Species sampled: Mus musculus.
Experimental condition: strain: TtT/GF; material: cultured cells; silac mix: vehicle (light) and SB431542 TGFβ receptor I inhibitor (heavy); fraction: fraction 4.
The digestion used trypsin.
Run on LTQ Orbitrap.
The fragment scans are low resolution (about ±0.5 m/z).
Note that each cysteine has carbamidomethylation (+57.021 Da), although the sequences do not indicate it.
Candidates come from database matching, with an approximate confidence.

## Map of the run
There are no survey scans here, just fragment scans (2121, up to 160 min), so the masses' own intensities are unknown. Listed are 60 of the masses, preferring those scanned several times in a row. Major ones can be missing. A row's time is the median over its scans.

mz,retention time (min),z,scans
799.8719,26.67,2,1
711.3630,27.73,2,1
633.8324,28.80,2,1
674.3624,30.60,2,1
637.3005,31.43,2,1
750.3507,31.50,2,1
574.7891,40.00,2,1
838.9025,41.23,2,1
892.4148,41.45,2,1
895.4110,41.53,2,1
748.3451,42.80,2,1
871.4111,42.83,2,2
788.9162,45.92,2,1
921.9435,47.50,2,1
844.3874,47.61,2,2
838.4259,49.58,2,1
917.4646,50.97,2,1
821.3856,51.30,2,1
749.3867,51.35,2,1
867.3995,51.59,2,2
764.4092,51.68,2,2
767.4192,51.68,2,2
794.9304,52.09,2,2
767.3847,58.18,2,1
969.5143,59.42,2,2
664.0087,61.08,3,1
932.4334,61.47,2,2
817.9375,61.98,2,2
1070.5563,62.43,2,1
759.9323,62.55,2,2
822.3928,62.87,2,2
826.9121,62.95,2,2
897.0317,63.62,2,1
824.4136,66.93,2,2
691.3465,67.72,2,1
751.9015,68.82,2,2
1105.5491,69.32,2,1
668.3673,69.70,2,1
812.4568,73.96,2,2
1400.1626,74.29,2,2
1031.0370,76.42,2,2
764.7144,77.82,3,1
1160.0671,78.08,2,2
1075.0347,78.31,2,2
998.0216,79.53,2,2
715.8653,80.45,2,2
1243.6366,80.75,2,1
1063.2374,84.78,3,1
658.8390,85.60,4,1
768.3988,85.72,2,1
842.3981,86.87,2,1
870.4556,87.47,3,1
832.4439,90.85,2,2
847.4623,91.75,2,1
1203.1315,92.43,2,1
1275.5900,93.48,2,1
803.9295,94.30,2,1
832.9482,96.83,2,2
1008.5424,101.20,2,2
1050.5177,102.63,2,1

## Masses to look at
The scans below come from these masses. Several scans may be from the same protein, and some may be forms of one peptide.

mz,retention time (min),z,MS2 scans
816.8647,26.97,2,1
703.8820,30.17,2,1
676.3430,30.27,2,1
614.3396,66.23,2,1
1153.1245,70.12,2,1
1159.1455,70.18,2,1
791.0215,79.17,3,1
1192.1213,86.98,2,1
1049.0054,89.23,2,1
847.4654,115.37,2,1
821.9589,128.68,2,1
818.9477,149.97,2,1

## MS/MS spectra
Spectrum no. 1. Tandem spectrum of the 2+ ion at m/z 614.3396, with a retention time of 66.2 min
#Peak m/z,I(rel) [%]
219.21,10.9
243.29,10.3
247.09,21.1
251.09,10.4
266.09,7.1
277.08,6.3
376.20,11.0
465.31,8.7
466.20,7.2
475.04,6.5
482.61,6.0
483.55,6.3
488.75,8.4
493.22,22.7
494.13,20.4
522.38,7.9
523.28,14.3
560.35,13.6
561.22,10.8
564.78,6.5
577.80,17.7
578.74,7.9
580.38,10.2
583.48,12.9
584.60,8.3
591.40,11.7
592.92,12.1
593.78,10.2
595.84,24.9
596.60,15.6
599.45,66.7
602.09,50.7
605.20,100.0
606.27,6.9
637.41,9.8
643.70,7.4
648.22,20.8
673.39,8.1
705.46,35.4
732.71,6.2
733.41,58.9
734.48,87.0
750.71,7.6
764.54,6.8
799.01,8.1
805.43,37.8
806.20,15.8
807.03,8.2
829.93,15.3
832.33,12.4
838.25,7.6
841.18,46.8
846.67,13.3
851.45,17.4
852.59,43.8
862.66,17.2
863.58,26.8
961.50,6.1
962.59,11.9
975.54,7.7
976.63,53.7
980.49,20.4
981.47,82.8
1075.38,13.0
Assignment: VFEFGGPEVLK[Label:13C(6)] (very strong, 99%)
Source protein: Quinone oxidoreductase (Cryz, P47199)
Fragment ions: 605.20 = precursor-H2O(2+), 734.48 = b(7), 981.47 = y(9), 852.59 = y(8), 705.46 = y(7), 863.58 = b(8), 247.09 = b(2), 648.22 = y(6), 523.28 = b(4), 1075.38 = b(10), 962.59 = b(9), 591.40 = y(5), 376.20 = b(3), 219.21 = a(2), 580.38 = b(5), 637.41 = b(6), 266.09 = y(2), 564.78 = y(10)(2+)

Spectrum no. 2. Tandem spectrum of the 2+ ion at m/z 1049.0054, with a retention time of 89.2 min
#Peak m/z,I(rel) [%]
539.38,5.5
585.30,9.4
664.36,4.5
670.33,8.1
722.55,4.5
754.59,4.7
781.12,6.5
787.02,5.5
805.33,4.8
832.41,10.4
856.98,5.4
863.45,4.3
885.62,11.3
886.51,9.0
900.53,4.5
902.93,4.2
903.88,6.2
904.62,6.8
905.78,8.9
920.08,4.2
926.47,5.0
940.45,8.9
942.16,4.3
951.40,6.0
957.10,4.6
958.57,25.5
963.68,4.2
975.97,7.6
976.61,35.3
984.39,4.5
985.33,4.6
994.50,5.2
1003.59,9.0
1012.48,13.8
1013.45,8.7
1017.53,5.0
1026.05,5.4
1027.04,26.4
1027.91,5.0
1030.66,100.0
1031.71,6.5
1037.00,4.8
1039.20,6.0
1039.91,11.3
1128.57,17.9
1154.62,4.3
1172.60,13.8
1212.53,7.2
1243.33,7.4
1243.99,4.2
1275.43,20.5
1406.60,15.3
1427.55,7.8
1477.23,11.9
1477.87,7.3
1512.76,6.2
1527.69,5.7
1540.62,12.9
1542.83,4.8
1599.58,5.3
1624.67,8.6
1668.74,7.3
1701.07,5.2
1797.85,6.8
Assignment: ATSNVFAMFDQSQIQEFK[Label:13C(6)] (very strong, 99%)
Source protein: Myosin regulatory light polypeptide 9 (Myl9, Q9CQ19) (or a close relative)
Fragment ions: 1275.43 = y(10), 1128.57 = y(9), 1406.60 = y(11), 1540.62 = b(14), 1039.91 = precursor-H2O(2+), 1013.45 = y(8), 1624.67 = y(13), 670.33 = y(5), 1427.55 = b(13), 1668.74 = b(15), 1212.53 = b(11), 1797.85 = b(16), 951.40 = b(9)-H2O, 805.33 = b(8)-NH3

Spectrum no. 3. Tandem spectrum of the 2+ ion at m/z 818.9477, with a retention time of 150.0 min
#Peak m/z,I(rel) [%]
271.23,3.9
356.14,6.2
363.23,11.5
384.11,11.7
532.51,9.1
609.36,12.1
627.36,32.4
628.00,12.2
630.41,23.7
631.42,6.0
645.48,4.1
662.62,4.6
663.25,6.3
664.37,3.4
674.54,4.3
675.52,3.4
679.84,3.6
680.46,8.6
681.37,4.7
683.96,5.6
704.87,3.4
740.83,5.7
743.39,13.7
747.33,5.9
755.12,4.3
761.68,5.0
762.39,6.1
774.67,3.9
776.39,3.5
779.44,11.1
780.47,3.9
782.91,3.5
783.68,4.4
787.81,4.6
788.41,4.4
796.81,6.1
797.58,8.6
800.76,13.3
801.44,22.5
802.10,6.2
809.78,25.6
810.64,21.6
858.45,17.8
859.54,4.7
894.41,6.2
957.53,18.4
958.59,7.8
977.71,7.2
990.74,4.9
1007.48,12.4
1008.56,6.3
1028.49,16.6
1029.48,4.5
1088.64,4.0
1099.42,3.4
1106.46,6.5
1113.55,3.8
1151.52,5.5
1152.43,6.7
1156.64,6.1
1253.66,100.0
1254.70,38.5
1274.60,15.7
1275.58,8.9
Assignment: GVNLPGAAVDLPAVSEK (very strong, 99%)
Source protein: Pyruvate kinase PKM (Pkm, P52480)
Fragment ions: 1253.66 = y(13), 1254.70 = y(13)+i, 627.36 = y(13)(2+), 809.78 = precursor-H2O(2+), 630.41 = y(6), 957.53 = y(9), 858.45 = y(8), 1028.49 = y(10), 1274.60 = b(14), 743.39 = y(7), 1007.48 = b(11), 609.36 = b(7), 384.11 = b(4), 363.23 = y(3), 779.44 = b(9), 1275.58 = b(14)+i, 680.46 = b(8), 958.59 = y(9)+i, 663.25 = b(8)-NH3, 1008.56 = b(11)+i, 356.14 = a(4), 894.41 = b(10), 762.39 = b(9)-NH3, 1156.64 = y(12), 631.42 = y(6)+i, 683.96 = y(14)(2+), 681.37 = b(8)+i, 859.54 = y(8)+i, 1029.48 = y(10)+i, 271.23 = b(3), 780.47 = b(9)+i, 664.37 = b(8)-NH3+i

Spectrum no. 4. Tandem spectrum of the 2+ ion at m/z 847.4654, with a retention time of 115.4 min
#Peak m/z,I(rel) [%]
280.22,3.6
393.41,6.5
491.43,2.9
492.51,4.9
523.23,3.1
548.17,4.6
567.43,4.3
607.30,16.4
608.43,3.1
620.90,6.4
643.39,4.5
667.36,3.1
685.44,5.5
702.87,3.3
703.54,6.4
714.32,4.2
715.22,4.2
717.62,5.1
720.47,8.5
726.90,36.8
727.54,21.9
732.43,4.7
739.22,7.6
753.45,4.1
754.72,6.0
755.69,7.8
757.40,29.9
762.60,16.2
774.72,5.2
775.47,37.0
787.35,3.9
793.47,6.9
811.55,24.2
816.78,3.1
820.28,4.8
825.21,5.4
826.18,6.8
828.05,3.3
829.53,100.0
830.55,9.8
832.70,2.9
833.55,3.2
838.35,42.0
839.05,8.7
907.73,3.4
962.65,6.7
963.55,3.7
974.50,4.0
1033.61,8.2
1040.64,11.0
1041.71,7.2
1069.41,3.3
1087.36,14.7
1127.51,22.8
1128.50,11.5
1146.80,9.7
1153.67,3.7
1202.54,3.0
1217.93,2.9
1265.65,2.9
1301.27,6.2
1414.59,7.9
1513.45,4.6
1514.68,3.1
Assignment: SCQTALAEILDVLVR[Label:13C(6)] (very strong, 99%)
Source protein: Isoleucine--tRNA ligase, mitochondrial (Iars2, Q8BIJ6)
Fragment ions: 838.35 = precursor-H2O(2+), 607.30 = y(5), 1087.36 = b(10), 1146.80 = y(10), 720.47 = y(6), 1033.61 = y(9), 1414.59 = b(13), 962.65 = y(8), 393.41 = y(3), 703.54 = y(6)-NH3, 492.51 = y(4), 732.43 = b(7), 548.17 = b(5), 643.39 = b(6)-H2O, 714.32 = b(7)-H2O, 974.50 = b(9), 963.55 = y(8)+i, 280.22 = y(2), 1069.41 = b(10)-H2O, 833.55 = y(7), 608.43 = y(5)+i, 1202.54 = b(11), 1217.93 = y(11)

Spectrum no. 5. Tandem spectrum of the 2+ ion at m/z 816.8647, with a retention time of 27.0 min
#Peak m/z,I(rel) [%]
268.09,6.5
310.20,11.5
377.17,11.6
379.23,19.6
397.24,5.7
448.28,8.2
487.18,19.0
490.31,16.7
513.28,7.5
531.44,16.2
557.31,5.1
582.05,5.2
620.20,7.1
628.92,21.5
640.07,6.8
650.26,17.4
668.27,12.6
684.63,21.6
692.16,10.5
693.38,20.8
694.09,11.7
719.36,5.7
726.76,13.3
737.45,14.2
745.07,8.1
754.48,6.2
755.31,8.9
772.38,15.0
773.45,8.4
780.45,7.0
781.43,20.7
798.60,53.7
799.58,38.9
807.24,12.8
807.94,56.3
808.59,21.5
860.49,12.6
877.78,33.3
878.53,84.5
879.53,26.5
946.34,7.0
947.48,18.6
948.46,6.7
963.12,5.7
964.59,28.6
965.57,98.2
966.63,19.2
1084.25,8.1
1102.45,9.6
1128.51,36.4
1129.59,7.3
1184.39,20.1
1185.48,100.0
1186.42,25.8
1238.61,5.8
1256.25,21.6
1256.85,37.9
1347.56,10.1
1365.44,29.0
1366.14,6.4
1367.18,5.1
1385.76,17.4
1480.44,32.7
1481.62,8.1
Assignment: SCEAGYSPSYK[Label:13C(6)]EDK[Label:13C(6)] (very strong, 99%)
Source protein: Cathepsin B (Ctsb, P10605)
Fragment ions: 1185.48 = y(10), 965.57 = y(8), 878.53 = y(7), 807.94 = precursor-H2O(2+), 1256.85 = y(11), 1128.51 = y(9), 1480.44 = b(13), 1365.44 = b(12), 879.53 = y(7)+i, 1186.42 = y(10)+i, 628.92 = y(11)(2+), 693.38 = y(12)(2+), 781.43 = y(6), 379.23 = y(3)-H2O, 966.63 = y(8)+i, 487.18 = b(5)-H2O, 947.48 = y(8)-H2O, 650.26 = b(6)-H2O, 1385.76 = y(12), 531.44 = y(4), 668.27 = b(6), 860.49 = y(7)-H2O, 694.09 = y(5), 377.17 = b(3), 1347.56 = b(12)-H2O, 1102.45 = b(10), 755.31 = b(7), 448.28 = b(4), 1084.25 = b(10)-H2O, 1481.62 = b(13)+i, 513.28 = y(4)-H2O, 1129.59 = y(9)+i, 640.07 = a(6), 268.09 = y(2), 1238.61 = y(11)-H2O, 397.24 = y(3)

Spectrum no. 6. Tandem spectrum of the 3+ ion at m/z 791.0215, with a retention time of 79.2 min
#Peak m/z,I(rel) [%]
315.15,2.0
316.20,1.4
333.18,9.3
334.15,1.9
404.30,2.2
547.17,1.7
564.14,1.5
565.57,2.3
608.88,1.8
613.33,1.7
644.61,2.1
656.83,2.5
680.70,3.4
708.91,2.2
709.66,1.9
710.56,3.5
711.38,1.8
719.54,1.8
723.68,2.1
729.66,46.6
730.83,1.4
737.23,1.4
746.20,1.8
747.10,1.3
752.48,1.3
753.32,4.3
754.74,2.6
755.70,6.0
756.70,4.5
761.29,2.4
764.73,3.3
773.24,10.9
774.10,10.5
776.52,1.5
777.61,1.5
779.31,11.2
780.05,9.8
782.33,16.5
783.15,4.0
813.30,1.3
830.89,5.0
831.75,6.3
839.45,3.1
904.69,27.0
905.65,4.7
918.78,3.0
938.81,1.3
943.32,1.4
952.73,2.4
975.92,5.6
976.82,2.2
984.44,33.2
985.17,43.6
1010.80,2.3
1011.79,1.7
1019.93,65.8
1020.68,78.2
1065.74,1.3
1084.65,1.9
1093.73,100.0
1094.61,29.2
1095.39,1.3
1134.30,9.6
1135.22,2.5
Assignment: NAFACFDEEASGFIHEDHLR[Label:13C(6)] (very strong, 99%)
Source protein: Myosin regulatory light polypeptide 9 (Myl9, Q9CQ19)
Fragment ions: 1093.73 = y(18)(2+), 1019.93 = y(17)(2+), 729.66 = y(18)(3+), 984.44 = y(16)(2+), 904.69 = y(15)(2+) or b(16)-H2O(2+), 773.24 = y(13)(2+), 780.05 = b(14)(2+), 333.18 = b(3), 830.89 = y(14)(2+), 656.83 = y(16)(3+), 404.30 = b(4), 708.91 = y(12)(2+), 644.61 = y(11)(2+)

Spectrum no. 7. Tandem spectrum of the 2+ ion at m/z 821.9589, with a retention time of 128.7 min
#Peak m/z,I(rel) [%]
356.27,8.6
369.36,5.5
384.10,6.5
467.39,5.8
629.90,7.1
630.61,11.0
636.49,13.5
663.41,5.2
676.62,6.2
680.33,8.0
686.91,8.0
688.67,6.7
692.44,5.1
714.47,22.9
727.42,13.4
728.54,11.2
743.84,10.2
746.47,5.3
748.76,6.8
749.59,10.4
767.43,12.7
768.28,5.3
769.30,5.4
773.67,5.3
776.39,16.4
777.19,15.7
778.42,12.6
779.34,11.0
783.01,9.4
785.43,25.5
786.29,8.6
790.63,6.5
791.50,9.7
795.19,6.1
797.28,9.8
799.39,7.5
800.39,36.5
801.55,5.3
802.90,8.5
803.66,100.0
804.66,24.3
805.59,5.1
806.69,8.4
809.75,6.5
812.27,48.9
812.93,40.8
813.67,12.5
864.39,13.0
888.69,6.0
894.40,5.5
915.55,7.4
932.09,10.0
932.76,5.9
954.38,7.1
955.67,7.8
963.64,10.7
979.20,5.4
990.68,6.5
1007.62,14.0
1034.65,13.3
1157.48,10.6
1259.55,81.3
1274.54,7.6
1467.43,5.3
Against scan 3, this peptide measures about 6.02 Da heavier. The peaks in common include scan 3's b(4), b(8), b(10) and b(11). Moved by the same mass: that scan's y(3) to 369.36, y(6) to 636.49, y(7) to 749.59, y(8) to 864.39, y(9) to 963.64.
Assignment: GVNLPGAAVDLPAVSEK[Label:13C(6)] (very strong, 99%)
Source protein: Pyruvate kinase PKM (Pkm, P52480)
Fragment ions: 1259.55 = y(13), 812.93 = precursor-H2O(2+), 1007.62 = b(11), 636.49 = y(6), 1034.65 = y(10), 864.39 = y(8), 630.61 = y(13)(2+), 963.64 = y(9), 749.59 = y(7), 743.84 = y(15)(2+), 356.27 = a(4), 686.91 = y(14)(2+), 680.33 = b(8), 990.68 = b(11)-NH3, 384.10 = b(4), 369.36 = y(3), 894.40 = b(10), 663.41 = b(8)-NH3

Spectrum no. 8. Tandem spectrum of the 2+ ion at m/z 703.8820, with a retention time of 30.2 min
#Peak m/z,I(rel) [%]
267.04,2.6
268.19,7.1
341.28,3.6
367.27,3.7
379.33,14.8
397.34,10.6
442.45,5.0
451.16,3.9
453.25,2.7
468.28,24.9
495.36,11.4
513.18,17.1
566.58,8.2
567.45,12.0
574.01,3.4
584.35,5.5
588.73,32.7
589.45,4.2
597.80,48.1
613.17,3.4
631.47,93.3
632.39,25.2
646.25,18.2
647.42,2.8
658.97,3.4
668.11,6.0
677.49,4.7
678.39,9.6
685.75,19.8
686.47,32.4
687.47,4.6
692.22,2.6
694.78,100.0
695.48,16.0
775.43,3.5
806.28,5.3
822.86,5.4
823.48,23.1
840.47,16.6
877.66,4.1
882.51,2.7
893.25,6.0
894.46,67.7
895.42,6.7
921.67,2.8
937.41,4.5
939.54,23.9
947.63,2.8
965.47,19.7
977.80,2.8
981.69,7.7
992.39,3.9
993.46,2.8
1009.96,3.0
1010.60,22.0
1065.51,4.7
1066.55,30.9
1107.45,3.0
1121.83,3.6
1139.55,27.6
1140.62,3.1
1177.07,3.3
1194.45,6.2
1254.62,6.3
Assignment: LVQTAAQQVAEDK[Label:13C(6)] (very strong, 99%)
Source protein: Protein Hikeshi (Hikeshi, Q9DD02)
Fragment ions: 694.78 = precursor-H2O(2+), 894.46 = y(8), 597.80 = y(11)(2+), 1066.55 = y(10), 1139.55 = b(11), 468.28 = y(4), 939.54 = b(9), 823.48 = y(7), 1010.60 = b(10), 965.47 = y(9), 513.18 = b(5), 840.47 = b(8), 567.45 = y(5), 495.36 = b(5)-H2O, 397.34 = y(3), 678.39 = y(6)-NH3, 268.19 = y(2), 895.42 = y(8)+i, 1254.62 = b(12), 584.35 = b(6), 451.16 = y(4)-NH3, 341.28 = b(3), 1140.62 = b(11)+i, 921.67 = b(9)-H2O

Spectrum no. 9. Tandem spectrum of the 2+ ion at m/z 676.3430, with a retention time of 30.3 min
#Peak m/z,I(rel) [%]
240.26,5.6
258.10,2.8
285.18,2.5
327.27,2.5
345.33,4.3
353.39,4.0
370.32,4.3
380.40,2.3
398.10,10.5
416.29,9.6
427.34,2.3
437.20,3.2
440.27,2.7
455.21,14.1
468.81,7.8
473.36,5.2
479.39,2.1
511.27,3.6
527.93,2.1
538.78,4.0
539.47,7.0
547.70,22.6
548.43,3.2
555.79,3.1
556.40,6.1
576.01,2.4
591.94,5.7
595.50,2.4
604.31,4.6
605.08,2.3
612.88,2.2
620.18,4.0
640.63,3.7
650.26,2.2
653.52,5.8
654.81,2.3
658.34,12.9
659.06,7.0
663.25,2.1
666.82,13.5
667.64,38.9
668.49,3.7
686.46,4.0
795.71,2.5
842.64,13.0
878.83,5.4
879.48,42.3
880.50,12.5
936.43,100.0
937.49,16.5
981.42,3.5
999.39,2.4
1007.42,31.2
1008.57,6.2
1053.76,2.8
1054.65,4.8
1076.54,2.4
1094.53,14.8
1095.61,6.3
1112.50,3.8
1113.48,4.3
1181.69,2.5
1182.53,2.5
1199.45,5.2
Assignment: SGLSAGPENGELSK[Label:13C(6)] (very strong, 99%)
Source protein: Signal recognition particle receptor subunit alpha (Srpra, Q9DBG7)
Fragment ions: 936.43 = y(9), 879.48 = y(8), 667.64 = precursor-H2O(2+), 1007.42 = y(10), 547.70 = y(11)(2+), 937.49 = y(9)+i, 1094.53 = y(11) or b(12)-H2O, 455.21 = b(6)-H2O, 880.50 = y(8)+i, 398.10 = b(5)-H2O, 416.29 = b(5), 539.47 = y(5), 1008.57 = y(10)+i, 653.52 = y(6), 473.36 = b(6), 345.33 = b(4), 353.39 = y(3), 1112.50 = b(12), 981.42 = b(11)-H2O, 258.10 = b(3), 327.27 = b(4)-H2O, 1182.53 = b(13)-NH3, 1181.69 = b(13)-H2O, 999.39 = b(11), 1076.54 = y(11)-H2O

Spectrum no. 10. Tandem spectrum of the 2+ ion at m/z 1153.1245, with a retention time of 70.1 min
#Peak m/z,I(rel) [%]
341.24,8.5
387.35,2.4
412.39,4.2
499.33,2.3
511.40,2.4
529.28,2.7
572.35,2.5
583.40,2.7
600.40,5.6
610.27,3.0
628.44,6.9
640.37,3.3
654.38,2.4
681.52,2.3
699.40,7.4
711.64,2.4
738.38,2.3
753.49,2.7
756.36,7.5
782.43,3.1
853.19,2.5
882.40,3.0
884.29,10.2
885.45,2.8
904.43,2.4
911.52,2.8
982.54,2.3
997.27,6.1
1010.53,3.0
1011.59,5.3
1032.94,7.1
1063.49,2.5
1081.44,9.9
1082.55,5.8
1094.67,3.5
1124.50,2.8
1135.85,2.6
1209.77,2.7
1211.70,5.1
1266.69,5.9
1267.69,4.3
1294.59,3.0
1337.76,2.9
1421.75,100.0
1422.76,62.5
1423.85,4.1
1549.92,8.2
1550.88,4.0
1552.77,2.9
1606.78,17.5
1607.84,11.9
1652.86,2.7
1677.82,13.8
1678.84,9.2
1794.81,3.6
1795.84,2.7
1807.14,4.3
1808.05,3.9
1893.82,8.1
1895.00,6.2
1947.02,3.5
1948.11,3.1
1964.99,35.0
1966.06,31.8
Assignment: AAVAWEAGKPLSIEEIEVAPPK (very strong, 99%)
Source protein: Alcohol dehydrogenase class-3 (Adh5, P28474)
Fragment ions: 1421.75 = y(13), 1422.76 = y(13)+i, 1964.99 = b(19), 1966.06 = b(19)+i, 1606.78 = y(15), 1677.82 = y(16), 1607.84 = y(15)+i, 884.29 = b(9), 1678.84 = y(16)+i, 341.24 = y(3), 1549.92 = y(14), 1893.82 = b(18), 756.36 = b(8), 699.40 = b(7), 628.44 = b(6), 1895.00 = b(18)+i, 997.27 = y(18)(2+), 1266.69 = a(13), 600.40 = a(6), 1011.59 = y(9), 1211.70 = y(11), 1807.14 = y(17), 412.39 = y(4), 1550.88 = y(14)+i, 1808.05 = y(17)+i, 1794.81 = b(17), 1094.67 = b(11), 1947.02 = b(19)-H2O, 640.37 = y(6), 610.27 = b(6)-H2O, 882.40 = y(8), 1294.59 = b(13), 1552.77 = b(15), 1124.50 = y(10), 885.45 = b(9)+i, 753.49 = y(7), 1795.84 = b(17)+i, 711.64 = y(13)(2+), 511.40 = y(5), 738.38 = b(8)-H2O, 499.33 = b(5), 681.52 = b(7)-H2O

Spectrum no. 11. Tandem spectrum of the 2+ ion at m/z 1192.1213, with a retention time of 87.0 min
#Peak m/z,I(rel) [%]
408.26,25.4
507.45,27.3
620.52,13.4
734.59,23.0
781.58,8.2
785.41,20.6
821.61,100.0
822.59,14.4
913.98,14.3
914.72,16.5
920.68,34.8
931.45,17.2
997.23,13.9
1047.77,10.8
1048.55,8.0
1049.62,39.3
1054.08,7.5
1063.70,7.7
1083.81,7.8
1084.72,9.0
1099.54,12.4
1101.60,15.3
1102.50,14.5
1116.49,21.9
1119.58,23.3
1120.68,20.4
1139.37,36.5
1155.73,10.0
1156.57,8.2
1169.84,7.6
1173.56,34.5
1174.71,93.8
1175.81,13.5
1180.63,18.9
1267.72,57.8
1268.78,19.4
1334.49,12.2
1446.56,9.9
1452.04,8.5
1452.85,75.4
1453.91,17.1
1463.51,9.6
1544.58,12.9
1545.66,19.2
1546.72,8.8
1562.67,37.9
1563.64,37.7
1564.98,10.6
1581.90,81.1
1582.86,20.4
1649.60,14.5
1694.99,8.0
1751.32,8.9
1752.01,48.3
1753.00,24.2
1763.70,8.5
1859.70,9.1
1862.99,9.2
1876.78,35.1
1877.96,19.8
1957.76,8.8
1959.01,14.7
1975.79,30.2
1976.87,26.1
Assignment: LYNIQGIEGQSMEVSNIVNIR[Label:13C(6)] (very strong, 99%)
Source protein: Alpha-mannosidase 2 (Man2a1, P27046)
Fragment ions: 821.61 = y(7), 1581.90 = y(14), 1452.85 = y(13), 1267.72 = y(11), 1752.01 = y(16), 1049.62 = y(9), 1562.67 = b(14), 1563.64 = b(14)+i, 1876.78 = b(17), 920.68 = y(8), 507.45 = y(4), 408.26 = y(3), 1753.00 = y(16)+i, 734.59 = y(6), 1116.49 = b(10), 785.41 = b(7)-NH3, 1582.86 = y(14)+i, 1877.96 = b(17)+i, 1268.78 = y(11)+i, 1545.66 = b(14)-NH3, 1180.63 = y(10), 931.45 = b(8), 1453.91 = y(13)+i, 914.72 = b(8)-NH3, 1959.01 = b(18)-NH3, 1649.60 = b(15), 822.59 = y(7)+i, 997.23 = y(18)(2+), 620.52 = y(5), 1099.54 = b(10)-NH3, 1334.49 = b(12), 1463.51 = b(13), 1862.99 = y(17)-NH3, 1546.72 = b(14)-NH3+i, 1763.70 = b(16), 1694.99 = y(15), 1054.08 = y(19)(2+)

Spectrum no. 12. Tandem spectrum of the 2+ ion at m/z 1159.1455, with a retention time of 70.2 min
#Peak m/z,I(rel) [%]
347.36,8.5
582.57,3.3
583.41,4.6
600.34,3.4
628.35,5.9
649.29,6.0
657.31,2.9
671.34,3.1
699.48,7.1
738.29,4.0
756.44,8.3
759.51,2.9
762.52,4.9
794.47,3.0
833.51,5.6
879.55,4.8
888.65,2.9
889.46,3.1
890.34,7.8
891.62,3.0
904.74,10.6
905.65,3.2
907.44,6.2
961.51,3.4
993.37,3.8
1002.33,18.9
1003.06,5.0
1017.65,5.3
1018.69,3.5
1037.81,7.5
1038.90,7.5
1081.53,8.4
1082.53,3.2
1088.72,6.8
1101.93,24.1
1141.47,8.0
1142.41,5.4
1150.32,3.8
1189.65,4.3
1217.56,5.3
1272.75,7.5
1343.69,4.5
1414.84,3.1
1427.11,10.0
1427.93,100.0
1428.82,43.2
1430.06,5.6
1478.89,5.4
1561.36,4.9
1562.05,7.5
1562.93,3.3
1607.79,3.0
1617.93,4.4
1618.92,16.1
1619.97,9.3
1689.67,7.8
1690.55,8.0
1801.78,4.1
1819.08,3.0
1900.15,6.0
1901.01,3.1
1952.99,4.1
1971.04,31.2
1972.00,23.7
Against scan 10, this peptide measures about 12.04 Da heavier. Recurring here: that scan's b(7) and b(8). Shifted by that mass, divided by the ion's charge: that scan's y(14) to 1562.05, y(15) to 1618.92, y(17) to 1819.08, y(18)(2+) to 1003.06.
Assignment: AAVAWEAGK[Label:13C(6)]PLSIEEIEVAPPK[Label:13C(6)] (very strong, 99%)
Source protein: Alcohol dehydrogenase class-3 (Adh5, P28474)
Fragment ions: 1427.93 = y(13), 1428.82 = y(13)+i, 1971.04 = b(19), 1972.00 = b(19)+i, 1618.92 = y(15), 1619.97 = y(15)+i, 347.36 = y(3), 756.44 = b(8), 1562.05 = y(14), 1272.75 = a(13), 699.48 = b(7), 1900.15 = b(18), 1017.65 = y(9), 1003.06 = y(18)(2+), 1952.99 = b(19)-H2O, 738.29 = b(8)-H2O, 1150.32 = precursor-H2O(2+), 1018.69 = y(9)+i, 600.34 = a(6), 1562.93 = y(14)+i, 671.34 = a(7), 1901.01 = b(18)+i, 1819.08 = y(17), 888.65 = y(8), 759.51 = y(7)

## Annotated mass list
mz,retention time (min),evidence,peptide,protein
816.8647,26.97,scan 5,SCEAGYSPSYK[Label:13C(6)]EDK[Label:13C(6)],Ctsb
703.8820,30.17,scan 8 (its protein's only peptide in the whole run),LVQTAAQQVAEDK[Label:13C(6)],Hikeshi (rests on one peptide)
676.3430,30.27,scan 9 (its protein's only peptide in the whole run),SGLSAGPENGELSK[Label:13C(6)],Srpra (rests on one peptide)
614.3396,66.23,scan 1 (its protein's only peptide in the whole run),VFEFGGPEVLK[Label:13C(6)],Cryz (rests on one peptide)
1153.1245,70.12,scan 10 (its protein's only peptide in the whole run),AAVAWEAGKPLSIEEIEVAPPK,Adh5 (rests on one peptide)
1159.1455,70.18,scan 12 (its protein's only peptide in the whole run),AAVAWEAGK[Label:13C(6)]PLSIEEIEVAPPK[Label:13C(6)],Adh5 (rests on one peptide)
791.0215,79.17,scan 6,NAFACFDEEASGFIHEDHLR[Label:13C(6)],Myl9
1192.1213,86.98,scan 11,LYNIQGIEGQSMEVSNIVNIR[Label:13C(6)],Man2a1
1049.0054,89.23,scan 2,ATSNVFAMFDQSQIQEFK[Label:13C(6)],Myl9 (or a close relative)
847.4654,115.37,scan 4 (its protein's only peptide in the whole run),SCQTALAEILDVLVR[Label:13C(6)],Iars2 (rests on one peptide)
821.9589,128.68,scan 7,GVNLPGAAVDLPAVSEK[Label:13C(6)],Pkm
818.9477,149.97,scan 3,GVNLPGAAVDLPAVSEK,Pkm

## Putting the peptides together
- Scans 2 and 6: 2 peptides of Myosin regulatory light polypeptide 9 (Myl9, Q9CQ19). These scans cover residues 18-35 and 105-124 of its 172 residues. 1 of the peptides could also come from a close relative.